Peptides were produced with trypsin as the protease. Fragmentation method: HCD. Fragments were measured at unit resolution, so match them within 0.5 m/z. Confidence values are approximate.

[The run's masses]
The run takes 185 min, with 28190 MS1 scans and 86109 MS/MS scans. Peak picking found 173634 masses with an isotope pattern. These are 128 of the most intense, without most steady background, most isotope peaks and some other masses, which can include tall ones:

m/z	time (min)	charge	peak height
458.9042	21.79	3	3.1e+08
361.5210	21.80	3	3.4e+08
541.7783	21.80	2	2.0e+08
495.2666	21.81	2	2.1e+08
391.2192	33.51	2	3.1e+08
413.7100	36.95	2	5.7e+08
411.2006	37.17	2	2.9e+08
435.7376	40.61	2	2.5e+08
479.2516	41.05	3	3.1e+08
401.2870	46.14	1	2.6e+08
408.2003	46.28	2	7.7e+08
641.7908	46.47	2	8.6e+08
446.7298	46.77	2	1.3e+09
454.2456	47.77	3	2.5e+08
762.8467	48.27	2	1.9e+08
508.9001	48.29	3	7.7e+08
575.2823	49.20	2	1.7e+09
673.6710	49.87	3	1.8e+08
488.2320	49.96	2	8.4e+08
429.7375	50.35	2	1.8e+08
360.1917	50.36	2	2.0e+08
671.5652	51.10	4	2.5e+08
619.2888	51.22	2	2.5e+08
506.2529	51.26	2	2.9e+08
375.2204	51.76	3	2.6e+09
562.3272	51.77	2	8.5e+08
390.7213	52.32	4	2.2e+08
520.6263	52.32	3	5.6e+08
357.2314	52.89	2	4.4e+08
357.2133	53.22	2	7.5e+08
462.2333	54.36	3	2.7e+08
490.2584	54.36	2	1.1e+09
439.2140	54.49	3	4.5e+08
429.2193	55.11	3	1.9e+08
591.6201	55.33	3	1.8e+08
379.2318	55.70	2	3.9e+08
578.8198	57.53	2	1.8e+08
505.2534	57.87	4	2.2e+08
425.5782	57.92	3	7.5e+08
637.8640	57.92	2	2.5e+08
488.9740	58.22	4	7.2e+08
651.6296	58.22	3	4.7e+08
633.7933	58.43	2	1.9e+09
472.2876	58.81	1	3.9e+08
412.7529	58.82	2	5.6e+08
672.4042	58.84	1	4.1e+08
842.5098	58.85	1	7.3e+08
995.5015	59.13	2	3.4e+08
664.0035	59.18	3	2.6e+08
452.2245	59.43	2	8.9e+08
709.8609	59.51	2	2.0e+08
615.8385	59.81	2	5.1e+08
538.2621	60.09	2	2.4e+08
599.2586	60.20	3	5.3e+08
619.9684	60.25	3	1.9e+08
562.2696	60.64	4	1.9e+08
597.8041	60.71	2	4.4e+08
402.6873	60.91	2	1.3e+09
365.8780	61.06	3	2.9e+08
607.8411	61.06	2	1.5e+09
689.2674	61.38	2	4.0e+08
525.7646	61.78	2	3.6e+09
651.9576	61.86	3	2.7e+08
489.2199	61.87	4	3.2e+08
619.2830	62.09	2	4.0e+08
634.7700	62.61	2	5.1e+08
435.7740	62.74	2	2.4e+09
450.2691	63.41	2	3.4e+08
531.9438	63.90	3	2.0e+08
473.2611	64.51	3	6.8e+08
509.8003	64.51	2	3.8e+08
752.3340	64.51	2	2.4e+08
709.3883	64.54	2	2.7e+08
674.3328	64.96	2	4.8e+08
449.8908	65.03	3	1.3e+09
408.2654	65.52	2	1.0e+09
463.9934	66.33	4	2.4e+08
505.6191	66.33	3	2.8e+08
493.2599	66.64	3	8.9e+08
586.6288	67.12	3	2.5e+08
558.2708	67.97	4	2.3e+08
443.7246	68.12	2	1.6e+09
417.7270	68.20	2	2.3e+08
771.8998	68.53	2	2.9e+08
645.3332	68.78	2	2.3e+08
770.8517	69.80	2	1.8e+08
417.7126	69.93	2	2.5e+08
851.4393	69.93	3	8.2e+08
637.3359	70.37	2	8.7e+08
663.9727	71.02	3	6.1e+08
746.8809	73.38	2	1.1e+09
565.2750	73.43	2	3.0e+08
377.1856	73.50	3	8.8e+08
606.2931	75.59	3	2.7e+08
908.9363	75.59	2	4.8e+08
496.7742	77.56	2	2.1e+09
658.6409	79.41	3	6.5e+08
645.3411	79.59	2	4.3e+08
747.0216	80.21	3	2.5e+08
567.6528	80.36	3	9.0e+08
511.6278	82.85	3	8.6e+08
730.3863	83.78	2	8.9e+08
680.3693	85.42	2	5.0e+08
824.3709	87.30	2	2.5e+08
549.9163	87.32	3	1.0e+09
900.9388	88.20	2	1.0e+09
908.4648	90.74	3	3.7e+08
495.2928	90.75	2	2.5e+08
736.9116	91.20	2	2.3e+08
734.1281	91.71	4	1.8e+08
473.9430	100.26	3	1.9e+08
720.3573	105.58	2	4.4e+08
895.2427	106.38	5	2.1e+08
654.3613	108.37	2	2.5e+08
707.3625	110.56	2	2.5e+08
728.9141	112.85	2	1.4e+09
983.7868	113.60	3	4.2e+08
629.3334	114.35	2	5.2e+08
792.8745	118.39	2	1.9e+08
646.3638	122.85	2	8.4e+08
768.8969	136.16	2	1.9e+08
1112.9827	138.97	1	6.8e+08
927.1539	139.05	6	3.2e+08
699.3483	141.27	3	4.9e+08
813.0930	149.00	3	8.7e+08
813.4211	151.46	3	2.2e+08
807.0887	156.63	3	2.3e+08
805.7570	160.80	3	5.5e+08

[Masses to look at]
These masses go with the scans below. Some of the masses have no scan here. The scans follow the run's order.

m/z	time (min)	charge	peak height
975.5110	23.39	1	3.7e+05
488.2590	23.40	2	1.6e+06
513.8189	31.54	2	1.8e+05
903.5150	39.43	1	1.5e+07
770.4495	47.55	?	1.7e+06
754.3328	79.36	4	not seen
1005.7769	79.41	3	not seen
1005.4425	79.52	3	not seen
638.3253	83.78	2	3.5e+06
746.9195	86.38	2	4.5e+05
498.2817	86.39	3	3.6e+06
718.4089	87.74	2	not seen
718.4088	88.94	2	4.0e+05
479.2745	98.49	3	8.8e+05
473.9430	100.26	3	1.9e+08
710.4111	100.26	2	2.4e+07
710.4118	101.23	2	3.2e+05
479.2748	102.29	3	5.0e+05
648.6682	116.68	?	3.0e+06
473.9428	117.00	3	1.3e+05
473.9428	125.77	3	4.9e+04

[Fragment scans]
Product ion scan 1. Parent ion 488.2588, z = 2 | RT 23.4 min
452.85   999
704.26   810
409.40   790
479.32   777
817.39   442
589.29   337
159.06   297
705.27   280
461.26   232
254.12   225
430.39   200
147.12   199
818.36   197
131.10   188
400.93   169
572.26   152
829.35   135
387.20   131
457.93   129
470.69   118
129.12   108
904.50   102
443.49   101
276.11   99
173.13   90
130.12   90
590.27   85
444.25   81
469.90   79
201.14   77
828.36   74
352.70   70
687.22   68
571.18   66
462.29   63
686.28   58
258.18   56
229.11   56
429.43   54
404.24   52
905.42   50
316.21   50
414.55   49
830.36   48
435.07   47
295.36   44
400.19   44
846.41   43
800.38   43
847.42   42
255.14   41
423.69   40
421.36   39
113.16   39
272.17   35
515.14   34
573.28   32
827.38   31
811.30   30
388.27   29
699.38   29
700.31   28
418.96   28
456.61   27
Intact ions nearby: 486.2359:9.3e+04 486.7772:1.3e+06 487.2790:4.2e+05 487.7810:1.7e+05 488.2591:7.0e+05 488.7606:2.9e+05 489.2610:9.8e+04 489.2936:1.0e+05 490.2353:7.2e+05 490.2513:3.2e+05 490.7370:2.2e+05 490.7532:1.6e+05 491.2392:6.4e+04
ID: ASLDQGKEK
Confidence: 0.99
Could also be: nothing close
Matched peaks:
* 147.12 = y1
* 276.11 = y2
* 404.24 = y3
* 461.26 = y4
* 589.29 = y5
* 704.26 = y6
* 352.70 = y6 2+
* 817.39 = y7
* 409.40 = y7 2+
* 904.50 = y8
* 452.85 = y8 2+
* 159.06 = b2
* 272.17 = b3
* 387.20 = b4
* 515.14 = b5
* 572.26 = b6
* 700.31 = b7
* 829.35 = b8
* 129.12 = y1-H2O
* 258.18 = y2-H2O
* 686.28 = y6-H2O
* 687.22 = y6-NH3
* 800.38 = y7-NH3
* 254.12 = b3-H2O
* 811.30 = b8-H2O
* 131.10 = a2
* 479.32 = precursor-H2O 2+
* 388.27 = b4 isotope
* 462.29 = y4 isotope
* 573.28 = b6 isotope
* 590.27 = y5 isotope
* 705.27 = y6 isotope
* 818.36 = y7 isotope
* 830.36 = b8 isotope
* 905.42 = y8 isotope

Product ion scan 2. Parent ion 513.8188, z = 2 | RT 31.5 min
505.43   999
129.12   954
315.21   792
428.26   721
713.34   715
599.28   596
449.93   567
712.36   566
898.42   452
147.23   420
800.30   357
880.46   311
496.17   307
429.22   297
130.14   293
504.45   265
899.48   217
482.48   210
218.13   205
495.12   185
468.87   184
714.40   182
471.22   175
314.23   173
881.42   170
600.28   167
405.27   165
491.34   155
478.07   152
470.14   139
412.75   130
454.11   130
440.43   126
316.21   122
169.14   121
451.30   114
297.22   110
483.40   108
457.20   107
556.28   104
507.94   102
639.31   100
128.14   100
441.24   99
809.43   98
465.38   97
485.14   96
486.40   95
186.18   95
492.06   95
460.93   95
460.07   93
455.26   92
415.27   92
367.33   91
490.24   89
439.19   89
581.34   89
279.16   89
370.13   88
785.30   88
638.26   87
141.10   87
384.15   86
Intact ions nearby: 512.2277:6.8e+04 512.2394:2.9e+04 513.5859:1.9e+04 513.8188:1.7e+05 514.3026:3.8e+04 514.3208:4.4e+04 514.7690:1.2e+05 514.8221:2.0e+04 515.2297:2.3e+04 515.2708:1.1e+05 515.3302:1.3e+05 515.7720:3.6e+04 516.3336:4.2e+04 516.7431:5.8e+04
ID: KK[+57.0215]GLDIPAK
Confidence: 0.75
Could also be: nothing close
Matched peaks:
* 147.23 = y1
* 218.13 = y2
* 315.21 = y3
* 428.26 = y4
* 713.34 = y7
* 898.42 = y8
* 449.93 = y8 2+
* 314.23 = b2
* 599.28 = b5
* 712.36 = b6
* 809.43 = b7
* 880.46 = b8
* 129.12 = y1-H2O
* 639.31 = y6-NH3
* 581.34 = b5-H2O
* 297.22 = b2-NH3 or y3-H2O
* 600.28 = b5 isotope
* 714.40 = y7 isotope
* 899.48 = y8 isotope

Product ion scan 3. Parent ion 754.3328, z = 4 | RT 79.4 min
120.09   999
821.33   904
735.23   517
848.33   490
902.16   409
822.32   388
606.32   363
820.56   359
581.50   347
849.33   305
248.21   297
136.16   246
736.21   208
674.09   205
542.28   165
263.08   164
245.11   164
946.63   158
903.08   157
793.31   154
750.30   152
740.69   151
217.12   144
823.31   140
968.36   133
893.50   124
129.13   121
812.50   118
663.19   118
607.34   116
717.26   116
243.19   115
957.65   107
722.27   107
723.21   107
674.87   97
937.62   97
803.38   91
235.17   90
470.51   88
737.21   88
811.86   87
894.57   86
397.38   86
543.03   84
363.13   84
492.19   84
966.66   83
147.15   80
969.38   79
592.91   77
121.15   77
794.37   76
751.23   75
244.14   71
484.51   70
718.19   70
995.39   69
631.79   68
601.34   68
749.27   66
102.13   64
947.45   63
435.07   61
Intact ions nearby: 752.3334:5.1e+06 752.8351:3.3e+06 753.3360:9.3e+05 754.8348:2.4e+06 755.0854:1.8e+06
ID: VYREDSAFDEYC[+57.0215]NKNQFLENEDTK
Confidence: 0.99
Could also be: nothing close
Matched peaks:
* 147.15 = y1
* 248.21 = y2
* 363.13 = y3
* 492.19 = y4
* 606.32 = y5
* 735.23 = y6
* 848.33 = y7
* 995.39 = y8
* 740.69 = y12 2+
* 820.56 = y13 2+
* 902.16 = y14 2+
* 263.08 = b2
* 663.19 = b5
* 750.30 = b6
* 821.33 = b7
* 968.36 = b8
* 542.28 = b9 2+
* 946.63 = b15 2+
* 129.13 = y1-H2O
* 717.26 = y6-H2O
* 245.11 = b2-H2O
* 235.17 = a2
* 722.27 = a6
* 793.31 = a7
* 120.09 = immonium F
* 136.16 = immonium Y
* 607.34 = y5 isotope
* 736.21 = y6 isotope
* 751.23 = b6 isotope
* 822.32 = b7 isotope
* 849.33 = y7 isotope
* 969.38 = b8 isotope

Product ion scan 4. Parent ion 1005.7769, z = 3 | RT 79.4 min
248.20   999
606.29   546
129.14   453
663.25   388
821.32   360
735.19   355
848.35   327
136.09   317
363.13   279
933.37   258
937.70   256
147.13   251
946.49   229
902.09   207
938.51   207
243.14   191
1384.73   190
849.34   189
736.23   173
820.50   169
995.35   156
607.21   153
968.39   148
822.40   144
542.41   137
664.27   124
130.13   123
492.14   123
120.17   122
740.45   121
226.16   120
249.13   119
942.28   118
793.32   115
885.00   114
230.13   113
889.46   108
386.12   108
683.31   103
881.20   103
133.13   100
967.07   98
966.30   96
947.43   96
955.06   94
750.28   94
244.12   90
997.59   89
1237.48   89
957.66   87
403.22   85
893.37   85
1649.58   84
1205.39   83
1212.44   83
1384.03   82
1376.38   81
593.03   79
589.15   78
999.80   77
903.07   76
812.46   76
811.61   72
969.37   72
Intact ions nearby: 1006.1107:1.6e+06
ID: VYREDSAFDEYC[+57.0215]NKNQFLENEDTK picked at isotope +1
Confidence: 0.99
Could also be: nothing close
Matched peaks:
* 147.13 = y1
* 248.20 = y2
* 363.13 = y3
* 492.14 = y4
* 606.29 = y5
* 735.19 = y6
* 848.35 = y7
* 995.35 = y8
* 1237.48 = y10
* 740.45 = y12 2+
* 820.50 = y13 2+
* 902.09 = y14 2+
* 966.30 = y15 2+
* 1376.38 = y22 2+
* 663.25 = b5
* 750.28 = b6
* 821.32 = b7
* 968.39 = b8
* 542.41 = b9 2+
* 1212.44 = b10
* 1649.58 = b13
* 889.46 = b14 2+
* 946.49 = b15 2+
* 1205.39 = b19 2+
* 885.00 = b21 3+
* 1384.03 = b22 2+
* 129.14 = y1-H2O
* 230.13 = y2-H2O
* 589.15 = y5-NH3
* 793.32 = a7
* 683.31 = y11 2+ or y16 3+
* 893.37 = y14-NH3 2+ or y14-H2O 2+
* 120.17 = immonium F
* 136.09 = immonium Y
* 607.21 = y5 isotope
* 664.27 = b5 isotope
* 736.23 = y6 isotope
* 822.40 = b7 isotope
* 849.34 = y7 isotope
* 969.37 = b8 isotope

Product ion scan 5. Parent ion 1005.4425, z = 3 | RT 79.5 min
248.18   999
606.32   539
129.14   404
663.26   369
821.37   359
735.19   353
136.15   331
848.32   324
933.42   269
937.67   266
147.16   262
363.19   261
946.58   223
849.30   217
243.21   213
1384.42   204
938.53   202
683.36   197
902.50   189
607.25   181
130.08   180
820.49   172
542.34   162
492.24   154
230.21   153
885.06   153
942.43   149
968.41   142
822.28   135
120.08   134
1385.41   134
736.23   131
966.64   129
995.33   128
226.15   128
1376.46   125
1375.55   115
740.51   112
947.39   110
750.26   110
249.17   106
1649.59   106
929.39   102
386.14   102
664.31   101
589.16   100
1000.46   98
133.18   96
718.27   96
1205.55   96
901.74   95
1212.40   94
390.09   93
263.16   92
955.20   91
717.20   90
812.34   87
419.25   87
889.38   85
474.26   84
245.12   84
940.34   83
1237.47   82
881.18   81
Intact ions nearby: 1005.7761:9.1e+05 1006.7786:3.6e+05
The same neutral mass as scan 3, in a different charge state and at about the same time. Recurring here: scan 3's y3, y4, y5, y6, y7, y8, y12 2+ and y13 2+.
ID: VYREDSAFDEYC[+57.0215]NKNQFLENEDTK
Confidence: 0.99
Could also be: nothing close
Matched peaks:
* 147.16 = y1
* 248.18 = y2
* 363.19 = y3
* 492.24 = y4
* 606.32 = y5
* 735.19 = y6
* 848.32 = y7
* 995.33 = y8
* 1237.47 = y10
* 740.51 = y12 2+
* 820.49 = y13 2+
* 966.64 = y15 2+
* 1376.46 = y22 2+
* 263.16 = b2
* 419.25 = b3
* 663.26 = b5
* 750.26 = b6
* 821.37 = b7
* 968.41 = b8
* 542.34 = b9 2+
* 1212.40 = b10
* 1375.55 = b11
* 1649.59 = b13
* 889.38 = b14 2+
* 946.58 = b15 2+
* 885.06 = b21 3+
* 1384.42 = b22 2+
* 129.14 = y1-H2O
* 230.21 = y2-H2O
* 474.26 = y4-H2O
* 589.16 = y5-NH3
* 718.27 = y6-NH3
* 245.12 = b2-H2O
* 683.36 = y11 2+ or y16 3+
* 120.08 = immonium F
* 136.15 = immonium Y
* 607.25 = y5 isotope
* 664.31 = b5 isotope
* 736.23 = y6 isotope
* 822.28 = b7 isotope
* 849.30 = y7 isotope

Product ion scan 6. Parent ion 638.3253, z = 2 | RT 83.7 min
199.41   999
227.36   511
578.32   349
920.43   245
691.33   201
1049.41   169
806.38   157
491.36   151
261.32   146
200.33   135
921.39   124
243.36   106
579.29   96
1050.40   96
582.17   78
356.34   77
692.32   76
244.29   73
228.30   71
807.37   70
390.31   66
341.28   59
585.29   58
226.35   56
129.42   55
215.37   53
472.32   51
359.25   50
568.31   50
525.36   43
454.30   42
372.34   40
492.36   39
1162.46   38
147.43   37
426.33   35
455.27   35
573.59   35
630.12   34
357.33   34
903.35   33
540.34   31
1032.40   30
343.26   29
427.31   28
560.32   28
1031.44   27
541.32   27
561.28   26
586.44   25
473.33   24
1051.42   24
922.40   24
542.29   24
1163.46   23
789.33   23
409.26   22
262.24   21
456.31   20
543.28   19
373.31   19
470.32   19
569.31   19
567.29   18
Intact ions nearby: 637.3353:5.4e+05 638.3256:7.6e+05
ID: LLENDLSTENK
Confidence: 0.99
Could also be: nothing close
Matched peaks:
* 261.32 = y2
* 390.31 = y3
* 491.36 = y4
* 578.32 = y5
* 691.33 = y6
* 806.38 = y7
* 920.43 = y8
* 1049.41 = y9
* 525.36 = y9 2+
* 1162.46 = y10
* 227.36 = b2
* 356.34 = b3
* 470.32 = b4
* 585.29 = b5
* 243.36 = y2-H2O
* 372.34 = y3-H2O
* 560.32 = y5-H2O
* 789.33 = y7-NH3
* 903.35 = y8-NH3
* 1031.44 = y9-H2O
* 1032.40 = y9-NH3
* 567.29 = b5-H2O
* 568.31 = b5-NH3
* 199.41 = a2
* 492.36 = y4 isotope
* 569.31 = b5-NH3 isotope
* 579.29 = y5 isotope
* 586.44 = b5 isotope
* 692.32 = y6 isotope
* 807.37 = y7 isotope
* 921.39 = y8 isotope
* 1050.40 = y9 isotope
* 1163.46 = y10 isotope

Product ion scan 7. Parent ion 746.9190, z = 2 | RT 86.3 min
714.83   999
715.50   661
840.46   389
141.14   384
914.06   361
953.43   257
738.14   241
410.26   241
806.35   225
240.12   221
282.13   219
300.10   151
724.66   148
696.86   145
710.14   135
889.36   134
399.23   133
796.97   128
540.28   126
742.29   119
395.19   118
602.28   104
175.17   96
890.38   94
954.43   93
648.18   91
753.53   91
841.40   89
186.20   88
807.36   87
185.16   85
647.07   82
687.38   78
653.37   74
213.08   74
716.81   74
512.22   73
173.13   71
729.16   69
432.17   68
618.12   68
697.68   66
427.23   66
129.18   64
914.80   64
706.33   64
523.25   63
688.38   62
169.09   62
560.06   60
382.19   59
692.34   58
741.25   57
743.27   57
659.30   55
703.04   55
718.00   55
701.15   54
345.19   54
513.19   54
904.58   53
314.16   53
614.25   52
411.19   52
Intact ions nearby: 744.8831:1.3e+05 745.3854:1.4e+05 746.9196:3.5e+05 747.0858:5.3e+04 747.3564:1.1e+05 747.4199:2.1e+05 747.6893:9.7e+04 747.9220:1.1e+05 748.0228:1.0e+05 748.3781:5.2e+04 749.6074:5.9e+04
ID: K[+57.0215]AGLLFGM[+15.9949]GLSGIR
Confidence: 0.65
Could also be: [+57.0215]-KAGLLFGM[+15.9949]GLSGIR 0.10
These differ only in where the modification sits.
Matched peaks (first sequence):
* 175.17 = y1
* 345.19 = y3
* 432.17 = y4
* 602.28 = y6
* 806.35 = y8
* 953.43 = y9
* 314.16 = b3
* 427.23 = b4
* 540.28 = b5
* 687.38 = b6
* 240.12 = b2-NH3
* 410.26 = b4-NH3
* 523.25 = b5-NH3
* 399.23 = a4
* 512.22 = a5
* 659.30 = a6
* 738.14 = precursor-H2O 2+
* 411.19 = b4-NH3 isotope
* 807.36 = y8 isotope
* 954.43 = y9 isotope

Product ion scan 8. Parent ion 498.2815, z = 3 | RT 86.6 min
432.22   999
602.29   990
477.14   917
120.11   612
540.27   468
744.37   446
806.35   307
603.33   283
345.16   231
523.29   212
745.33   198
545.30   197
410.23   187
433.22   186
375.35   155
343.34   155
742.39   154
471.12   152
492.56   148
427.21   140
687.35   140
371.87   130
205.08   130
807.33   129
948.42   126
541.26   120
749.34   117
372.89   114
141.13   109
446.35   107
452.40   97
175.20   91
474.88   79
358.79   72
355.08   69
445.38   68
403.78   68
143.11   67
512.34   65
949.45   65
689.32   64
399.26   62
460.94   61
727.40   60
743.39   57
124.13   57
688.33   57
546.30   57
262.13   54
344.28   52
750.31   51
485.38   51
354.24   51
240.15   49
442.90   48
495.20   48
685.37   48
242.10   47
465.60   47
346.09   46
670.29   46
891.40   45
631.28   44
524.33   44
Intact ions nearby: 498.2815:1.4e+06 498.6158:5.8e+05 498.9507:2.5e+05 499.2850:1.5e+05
ID: K[+57.0215]AGLLFGM[+15.9949]GLSGIR
Confidence: 0.65
Could also be: [+57.0215]-KAGLLFGM[+15.9949]GLSGIR 0.05
These differ only in where the modification sits.
Matched peaks (first sequence):
* 175.20 = y1
* 345.16 = y3
* 432.22 = y4
* 545.30 = y5
* 602.29 = y6
* 749.34 = y7
* 375.35 = y7 2+
* 806.35 = y8
* 403.78 = y8 2+
* 477.14 = y9 2+
* 427.21 = b4
* 540.27 = b5
* 687.35 = b6
* 744.37 = b7
* 891.40 = b8
* 446.35 = b8 2+
* 948.42 = b9
* 474.88 = b9 2+
* 240.15 = b2-NH3
* 410.23 = b4-NH3
* 523.29 = b5-NH3
* 670.29 = b6-NH3
* 727.40 = b7-NH3
* 399.26 = a4
* 512.34 = a5
* 492.56 = precursor-H2O 3+
* 120.11 = immonium F
* 433.22 = y4 isotope
* 524.33 = b5-NH3 isotope
* 541.26 = b5 isotope
* 546.30 = y5 isotope
* 688.33 = b6 isotope
* 745.33 = b7 isotope
* 750.31 = y7 isotope
* 807.33 = y8 isotope
* 949.45 = b9 isotope

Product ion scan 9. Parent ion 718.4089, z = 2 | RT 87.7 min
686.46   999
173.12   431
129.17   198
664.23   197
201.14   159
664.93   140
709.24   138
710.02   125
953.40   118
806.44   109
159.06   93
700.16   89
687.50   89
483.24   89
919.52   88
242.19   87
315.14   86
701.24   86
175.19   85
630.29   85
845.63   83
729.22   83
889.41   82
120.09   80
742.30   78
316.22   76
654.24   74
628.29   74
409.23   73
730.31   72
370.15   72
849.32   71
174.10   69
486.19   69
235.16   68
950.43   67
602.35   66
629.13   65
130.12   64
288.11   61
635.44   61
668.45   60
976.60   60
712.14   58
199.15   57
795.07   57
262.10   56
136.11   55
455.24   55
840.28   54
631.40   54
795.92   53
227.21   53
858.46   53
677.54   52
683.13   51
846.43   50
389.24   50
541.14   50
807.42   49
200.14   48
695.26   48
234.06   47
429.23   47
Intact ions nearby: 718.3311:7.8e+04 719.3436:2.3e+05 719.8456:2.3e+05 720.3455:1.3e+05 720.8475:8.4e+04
ID: KAGLLFGM[+15.9949]GLSGIR
Confidence: 0.99
Could also be: nothing close
Matched peaks:
* 175.19 = y1
* 288.11 = y2
* 806.44 = y8
* 953.40 = y9
* 370.15 = b4
* 483.24 = b5
* 630.29 = b6
* 455.24 = a5
* 709.24 = precursor-H2O 2+
* 120.09 = immonium F
* 807.42 = y8 isotope

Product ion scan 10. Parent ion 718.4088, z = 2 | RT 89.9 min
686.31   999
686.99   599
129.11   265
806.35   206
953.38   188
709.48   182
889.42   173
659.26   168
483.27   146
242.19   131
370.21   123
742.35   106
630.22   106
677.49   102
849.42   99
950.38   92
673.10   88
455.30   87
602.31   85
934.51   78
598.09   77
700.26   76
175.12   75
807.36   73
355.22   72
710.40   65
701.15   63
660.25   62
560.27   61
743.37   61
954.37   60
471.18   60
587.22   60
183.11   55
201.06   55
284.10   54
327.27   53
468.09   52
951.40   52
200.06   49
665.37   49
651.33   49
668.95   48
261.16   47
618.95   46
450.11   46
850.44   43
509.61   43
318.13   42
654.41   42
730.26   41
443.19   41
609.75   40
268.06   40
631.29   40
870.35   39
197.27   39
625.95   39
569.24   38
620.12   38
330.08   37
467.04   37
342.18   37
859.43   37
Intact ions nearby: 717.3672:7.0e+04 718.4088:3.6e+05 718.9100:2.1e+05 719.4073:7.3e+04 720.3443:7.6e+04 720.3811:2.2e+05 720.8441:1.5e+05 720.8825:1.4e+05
The same precursor as scan 9, but 2 min later. The peaks in common include that scan's b4, b5, b6, y1, y8 and y9.
ID: KAGLLFGM[+15.9949]GLSGIR
Confidence: 0.99
Could also be: nothing close
Matched peaks:
* 175.12 = y1
* 602.31 = y6
* 806.35 = y8
* 953.38 = y9
* 200.06 = b2
* 370.21 = b4
* 483.27 = b5
* 630.22 = b6
* 183.11 = b2-NH3
* 342.18 = a4
* 455.30 = a5
* 709.48 = precursor-H2O 2+
* 631.29 = b6 isotope
* 807.36 = y8 isotope
* 954.37 = y9 isotope

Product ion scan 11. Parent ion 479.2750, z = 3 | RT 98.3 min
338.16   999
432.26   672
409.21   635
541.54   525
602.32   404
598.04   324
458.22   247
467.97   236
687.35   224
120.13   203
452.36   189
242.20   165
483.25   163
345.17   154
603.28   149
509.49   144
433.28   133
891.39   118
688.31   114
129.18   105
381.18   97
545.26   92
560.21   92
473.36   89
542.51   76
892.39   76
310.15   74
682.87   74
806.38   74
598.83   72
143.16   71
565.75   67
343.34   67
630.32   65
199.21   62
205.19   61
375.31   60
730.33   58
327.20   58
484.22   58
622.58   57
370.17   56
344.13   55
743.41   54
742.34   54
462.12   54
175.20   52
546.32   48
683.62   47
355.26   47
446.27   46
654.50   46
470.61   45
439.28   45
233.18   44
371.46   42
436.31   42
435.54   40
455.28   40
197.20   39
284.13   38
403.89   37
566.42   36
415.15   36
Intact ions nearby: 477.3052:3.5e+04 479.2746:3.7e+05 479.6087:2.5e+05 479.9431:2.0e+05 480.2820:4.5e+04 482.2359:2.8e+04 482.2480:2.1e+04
Same neutral mass as scan 9, at another charge, but 11 min later. Recurring here: scan 9's b4, b5, b6, y1 and y8.
ID: KAGLLFGM[+15.9949]GLSGIR
Confidence: 0.99
Could also be: nothing close
Matched peaks:
* 175.20 = y1
* 345.17 = y3
* 432.26 = y4
* 545.26 = y5
* 602.32 = y6
* 375.31 = y7 2+
* 806.38 = y8
* 403.89 = y8 2+
* 654.50 = y13 2+
* 129.18 = b3 2+
* 370.17 = b4
* 483.25 = b5
* 242.20 = b5 2+
* 630.32 = b6
* 687.35 = b7
* 891.39 = b9
* 446.27 = b9 2+
* 327.20 = y3-H2O
* 415.15 = y4-NH3
* 455.28 = a5
* 409.21 = b8-H2O 2+ or b8-NH3 2+
* 473.36 = precursor-H2O 3+
* 433.28 = y4 isotope
* 484.22 = b5 isotope
* 603.28 = y6 isotope
* 688.31 = b7 isotope
* 892.39 = b9 isotope

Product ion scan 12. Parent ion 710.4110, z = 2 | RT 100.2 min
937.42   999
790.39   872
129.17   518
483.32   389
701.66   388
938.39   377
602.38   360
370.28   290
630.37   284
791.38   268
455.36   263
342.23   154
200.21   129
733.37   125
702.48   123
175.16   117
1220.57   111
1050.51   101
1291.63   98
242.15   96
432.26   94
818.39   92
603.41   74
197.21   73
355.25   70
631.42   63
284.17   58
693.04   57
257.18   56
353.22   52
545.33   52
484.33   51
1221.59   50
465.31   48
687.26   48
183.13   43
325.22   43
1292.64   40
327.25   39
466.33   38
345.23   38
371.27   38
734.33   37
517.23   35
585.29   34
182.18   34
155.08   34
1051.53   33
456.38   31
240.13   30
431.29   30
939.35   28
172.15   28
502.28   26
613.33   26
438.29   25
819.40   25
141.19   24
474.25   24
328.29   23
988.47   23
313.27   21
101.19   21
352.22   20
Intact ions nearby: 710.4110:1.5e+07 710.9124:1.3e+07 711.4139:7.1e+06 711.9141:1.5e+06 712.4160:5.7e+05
Compared with scan 10, the neutral mass is about 16.00 Da lighter. The peaks in common include scan 10's b2, b4, b5, b6, y1 and y6. Moved by the same mass: that scan's y8 to 790.39, y9 to 937.42.
ID: KAGLLFGMGLSGIR
Confidence: 0.99
Could also be: nothing close
Matched peaks:
* 175.16 = y1
* 345.23 = y3
* 432.26 = y4
* 545.33 = y5
* 602.38 = y6
* 733.37 = y7
* 790.39 = y8
* 937.42 = y9
* 1050.51 = y10
* 1220.57 = y12
* 1291.63 = y13
* 200.21 = b2
* 257.18 = b3
* 370.28 = b4
* 483.32 = b5
* 630.37 = b6
* 687.26 = b7
* 818.39 = b8
* 988.47 = b10
* 327.25 = y3-H2O
* 585.29 = y6-NH3
* 182.18 = b2-H2O
* 183.13 = b2-NH3
* 240.13 = b3-NH3
* 352.22 = b4-H2O
* 353.22 = b4-NH3
* 465.31 = b5-H2O
* 613.33 = b6-NH3
* 101.19 = a1
* 172.15 = a2
* 342.23 = a4
* 455.36 = a5
* 701.66 = precursor-H2O 2+
* 371.27 = b4 isotope
* 484.33 = b5 isotope
* 603.41 = y6 isotope
* 631.42 = b6 isotope
* 734.33 = y7 isotope
* 791.38 = y8 isotope
* 819.40 = b8 isotope
* 938.39 = y9 isotope
* 1051.53 = y10 isotope
* 1221.59 = y12 isotope
* 1292.64 = y13 isotope

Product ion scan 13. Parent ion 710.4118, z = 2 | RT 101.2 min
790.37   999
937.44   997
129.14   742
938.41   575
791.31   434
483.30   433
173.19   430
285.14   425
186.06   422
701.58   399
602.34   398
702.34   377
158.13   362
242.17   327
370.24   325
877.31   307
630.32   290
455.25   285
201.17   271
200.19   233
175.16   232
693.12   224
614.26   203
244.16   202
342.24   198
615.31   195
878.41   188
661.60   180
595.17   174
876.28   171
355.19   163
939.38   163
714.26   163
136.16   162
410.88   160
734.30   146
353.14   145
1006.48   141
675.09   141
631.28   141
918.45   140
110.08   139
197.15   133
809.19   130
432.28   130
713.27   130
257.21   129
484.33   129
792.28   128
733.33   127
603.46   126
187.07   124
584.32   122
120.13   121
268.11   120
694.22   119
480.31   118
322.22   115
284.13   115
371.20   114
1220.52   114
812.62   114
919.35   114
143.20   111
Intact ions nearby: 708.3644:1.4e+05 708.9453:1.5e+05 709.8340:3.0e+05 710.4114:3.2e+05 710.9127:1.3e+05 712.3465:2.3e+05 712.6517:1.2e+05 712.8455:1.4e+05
The same precursor as scan 12. Recurring here: that scan's b6, y1, y4, y6, y7, y8, y9 and y12.
ID: KAGLLFGMGLSGIR
Confidence: 0.99
Could also be: nothing close
Matched peaks:
* 175.16 = y1
* 432.28 = y4
* 602.34 = y6
* 733.33 = y7
* 790.37 = y8
* 937.44 = y9
* 1220.52 = y12
* 200.19 = b2
* 257.21 = b3
* 370.24 = b4
* 483.30 = b5
* 630.32 = b6
* 584.32 = y6-H2O
* 353.14 = b4-NH3
* 342.24 = a4
* 455.25 = a5
* 701.58 = precursor-H2O 2+
* 120.13 = immonium F
* 371.20 = b4 isotope
* 484.33 = b5 isotope
* 603.46 = y6 isotope
* 631.28 = b6 isotope
* 791.31 = y8 isotope
* 938.41 = y9 isotope

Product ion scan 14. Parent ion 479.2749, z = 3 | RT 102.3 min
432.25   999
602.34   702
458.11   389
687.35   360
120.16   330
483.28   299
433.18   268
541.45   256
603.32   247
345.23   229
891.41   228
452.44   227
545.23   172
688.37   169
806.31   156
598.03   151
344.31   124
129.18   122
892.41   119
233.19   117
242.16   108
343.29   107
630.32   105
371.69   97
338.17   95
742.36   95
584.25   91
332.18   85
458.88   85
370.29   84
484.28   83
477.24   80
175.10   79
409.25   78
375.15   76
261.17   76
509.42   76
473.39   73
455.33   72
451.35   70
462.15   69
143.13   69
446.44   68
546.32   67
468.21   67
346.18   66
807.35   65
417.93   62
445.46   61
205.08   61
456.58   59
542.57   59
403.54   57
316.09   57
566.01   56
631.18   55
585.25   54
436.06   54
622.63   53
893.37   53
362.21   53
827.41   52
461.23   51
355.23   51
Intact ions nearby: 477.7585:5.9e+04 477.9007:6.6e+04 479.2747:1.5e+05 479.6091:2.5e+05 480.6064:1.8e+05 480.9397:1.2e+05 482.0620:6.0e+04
The same neutral mass as scan 10, at another charge, but 12 min later. Shared peaks include scan 10's b4, b5, b6, y1, y6 and y8.
ID: KAGLLFGM[+15.9949]GLSGIR
Confidence: 0.99
Could also be: nothing close
Matched peaks:
* 175.10 = y1
* 345.23 = y3
* 432.25 = y4
* 545.23 = y5
* 602.34 = y6
* 375.15 = y7 2+
* 806.31 = y8
* 477.24 = y9 2+
* 129.18 = b3 2+
* 370.29 = b4
* 483.28 = b5
* 242.16 = b5 2+
* 630.32 = b6
* 687.35 = b7
* 344.31 = b7 2+
* 891.41 = b9
* 584.25 = y6-H2O
* 120.16 = immonium F
* 433.18 = y4 isotope
* 484.28 = b5 isotope
* 603.32 = y6 isotope
* 631.18 = b6 isotope
* 688.37 = b7 isotope
* 807.35 = y8 isotope
* 892.41 = b9 isotope

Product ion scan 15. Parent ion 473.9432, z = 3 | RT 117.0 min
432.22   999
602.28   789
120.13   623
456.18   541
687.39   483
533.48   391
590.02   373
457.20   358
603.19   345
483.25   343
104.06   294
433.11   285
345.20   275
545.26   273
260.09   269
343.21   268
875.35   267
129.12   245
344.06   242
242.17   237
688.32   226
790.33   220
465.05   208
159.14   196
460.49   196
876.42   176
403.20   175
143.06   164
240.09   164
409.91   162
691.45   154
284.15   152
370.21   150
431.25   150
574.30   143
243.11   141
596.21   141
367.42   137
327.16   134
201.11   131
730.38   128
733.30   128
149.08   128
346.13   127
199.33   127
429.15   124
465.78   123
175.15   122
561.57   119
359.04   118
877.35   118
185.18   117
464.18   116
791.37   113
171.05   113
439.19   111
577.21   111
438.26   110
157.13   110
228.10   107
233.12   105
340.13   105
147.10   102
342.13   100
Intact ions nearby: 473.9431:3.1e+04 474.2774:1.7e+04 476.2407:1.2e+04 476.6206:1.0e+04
The same neutral mass as scan 12, in a different charge state, but 17 min later. Recurring here: that scan's b7, y1, y3, y4, y5, y6, y7 and y8.
ID: KAGLLFGMGLSGIR
Confidence: 0.99
Could also be: nothing close
Matched peaks:
* 175.15 = y1
* 345.20 = y3
* 432.22 = y4
* 545.26 = y5
* 602.28 = y6
* 733.30 = y7
* 367.42 = y7 2+
* 790.33 = y8
* 129.12 = b3 2+
* 370.21 = b4
* 483.25 = b5
* 242.17 = b5 2+
* 687.39 = b7
* 409.91 = b8 2+
* 875.35 = b9
* 438.26 = b9 2+
* 327.16 = y3-H2O
* 240.09 = b3-NH3
* 104.06 = immonium M
* 120.13 = immonium F
* 433.11 = y4 isotope
* 603.19 = y6 isotope
* 688.32 = b7 isotope
* 791.37 = y8 isotope
* 876.42 = b9 isotope

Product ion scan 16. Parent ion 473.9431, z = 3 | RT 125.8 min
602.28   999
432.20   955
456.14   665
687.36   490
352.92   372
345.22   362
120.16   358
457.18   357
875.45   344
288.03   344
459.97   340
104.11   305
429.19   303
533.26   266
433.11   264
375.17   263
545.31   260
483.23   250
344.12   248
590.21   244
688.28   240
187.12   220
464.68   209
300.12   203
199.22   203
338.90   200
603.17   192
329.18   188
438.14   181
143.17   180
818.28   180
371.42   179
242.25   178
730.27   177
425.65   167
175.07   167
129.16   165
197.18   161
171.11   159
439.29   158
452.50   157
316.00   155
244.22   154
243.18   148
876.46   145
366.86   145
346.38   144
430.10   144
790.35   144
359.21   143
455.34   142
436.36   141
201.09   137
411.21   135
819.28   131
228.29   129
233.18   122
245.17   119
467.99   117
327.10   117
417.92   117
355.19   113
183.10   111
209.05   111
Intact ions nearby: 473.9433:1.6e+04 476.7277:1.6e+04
The same neutral mass as scan 12, in a different charge state, but 26 min later. The peaks in common include scan 12's b5, b7, y1, y3, y4, y5, y6 and y8.
ID: KAGLLFGMGLSGIR
Confidence: 0.99
Could also be: nothing close
Matched peaks:
* 175.07 = y1
* 288.03 = y2
* 345.22 = y3
* 432.20 = y4
* 545.31 = y5
* 602.28 = y6
* 790.35 = y8
* 129.16 = b3 2+
* 483.23 = b5
* 242.25 = b5 2+
* 687.36 = b7
* 344.12 = b7 2+
* 875.45 = b9
* 438.14 = b9 2+
* 183.10 = b2-NH3
* 429.19 = b9-H2O 2+
* 467.99 = precursor-H2O 3+
* 104.11 = immonium M
* 120.16 = immonium F
* 433.11 = y4 isotope
* 603.17 = y6 isotope
* 688.28 = b7 isotope
* 876.46 = b9 isotope

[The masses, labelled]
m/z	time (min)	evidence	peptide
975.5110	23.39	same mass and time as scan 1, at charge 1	ASLDQGKEK
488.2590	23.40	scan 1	ASLDQGKEK
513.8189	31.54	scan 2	KK[+57.0215]GLDIPAK (uncertain)
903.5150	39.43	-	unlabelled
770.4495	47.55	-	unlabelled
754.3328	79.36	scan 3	VYREDSAFDEYC[+57.0215]NKNQFLENEDTK
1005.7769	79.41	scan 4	VYREDSAFDEYC[+57.0215]NKNQFLENEDTK picked at isotope +1
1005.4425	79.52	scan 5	VYREDSAFDEYC[+57.0215]NKNQFLENEDTK
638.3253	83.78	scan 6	LLENDLSTENK
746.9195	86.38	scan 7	K[+57.0215]AGLLFGM[+15.9949]GLSGIR (uncertain)
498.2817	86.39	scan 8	K[+57.0215]AGLLFGM[+15.9949]GLSGIR (uncertain)
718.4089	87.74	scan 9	KAGLLFGM[+15.9949]GLSGIR
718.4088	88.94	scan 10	KAGLLFGM[+15.9949]GLSGIR
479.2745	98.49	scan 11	KAGLLFGM[+15.9949]GLSGIR
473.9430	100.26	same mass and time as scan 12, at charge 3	KAGLLFGMGLSGIR
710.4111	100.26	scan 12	KAGLLFGMGLSGIR
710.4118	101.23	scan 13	KAGLLFGMGLSGIR
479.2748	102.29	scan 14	KAGLLFGM[+15.9949]GLSGIR
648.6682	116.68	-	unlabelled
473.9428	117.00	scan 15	KAGLLFGMGLSGIR
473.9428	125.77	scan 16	KAGLLFGMGLSGIR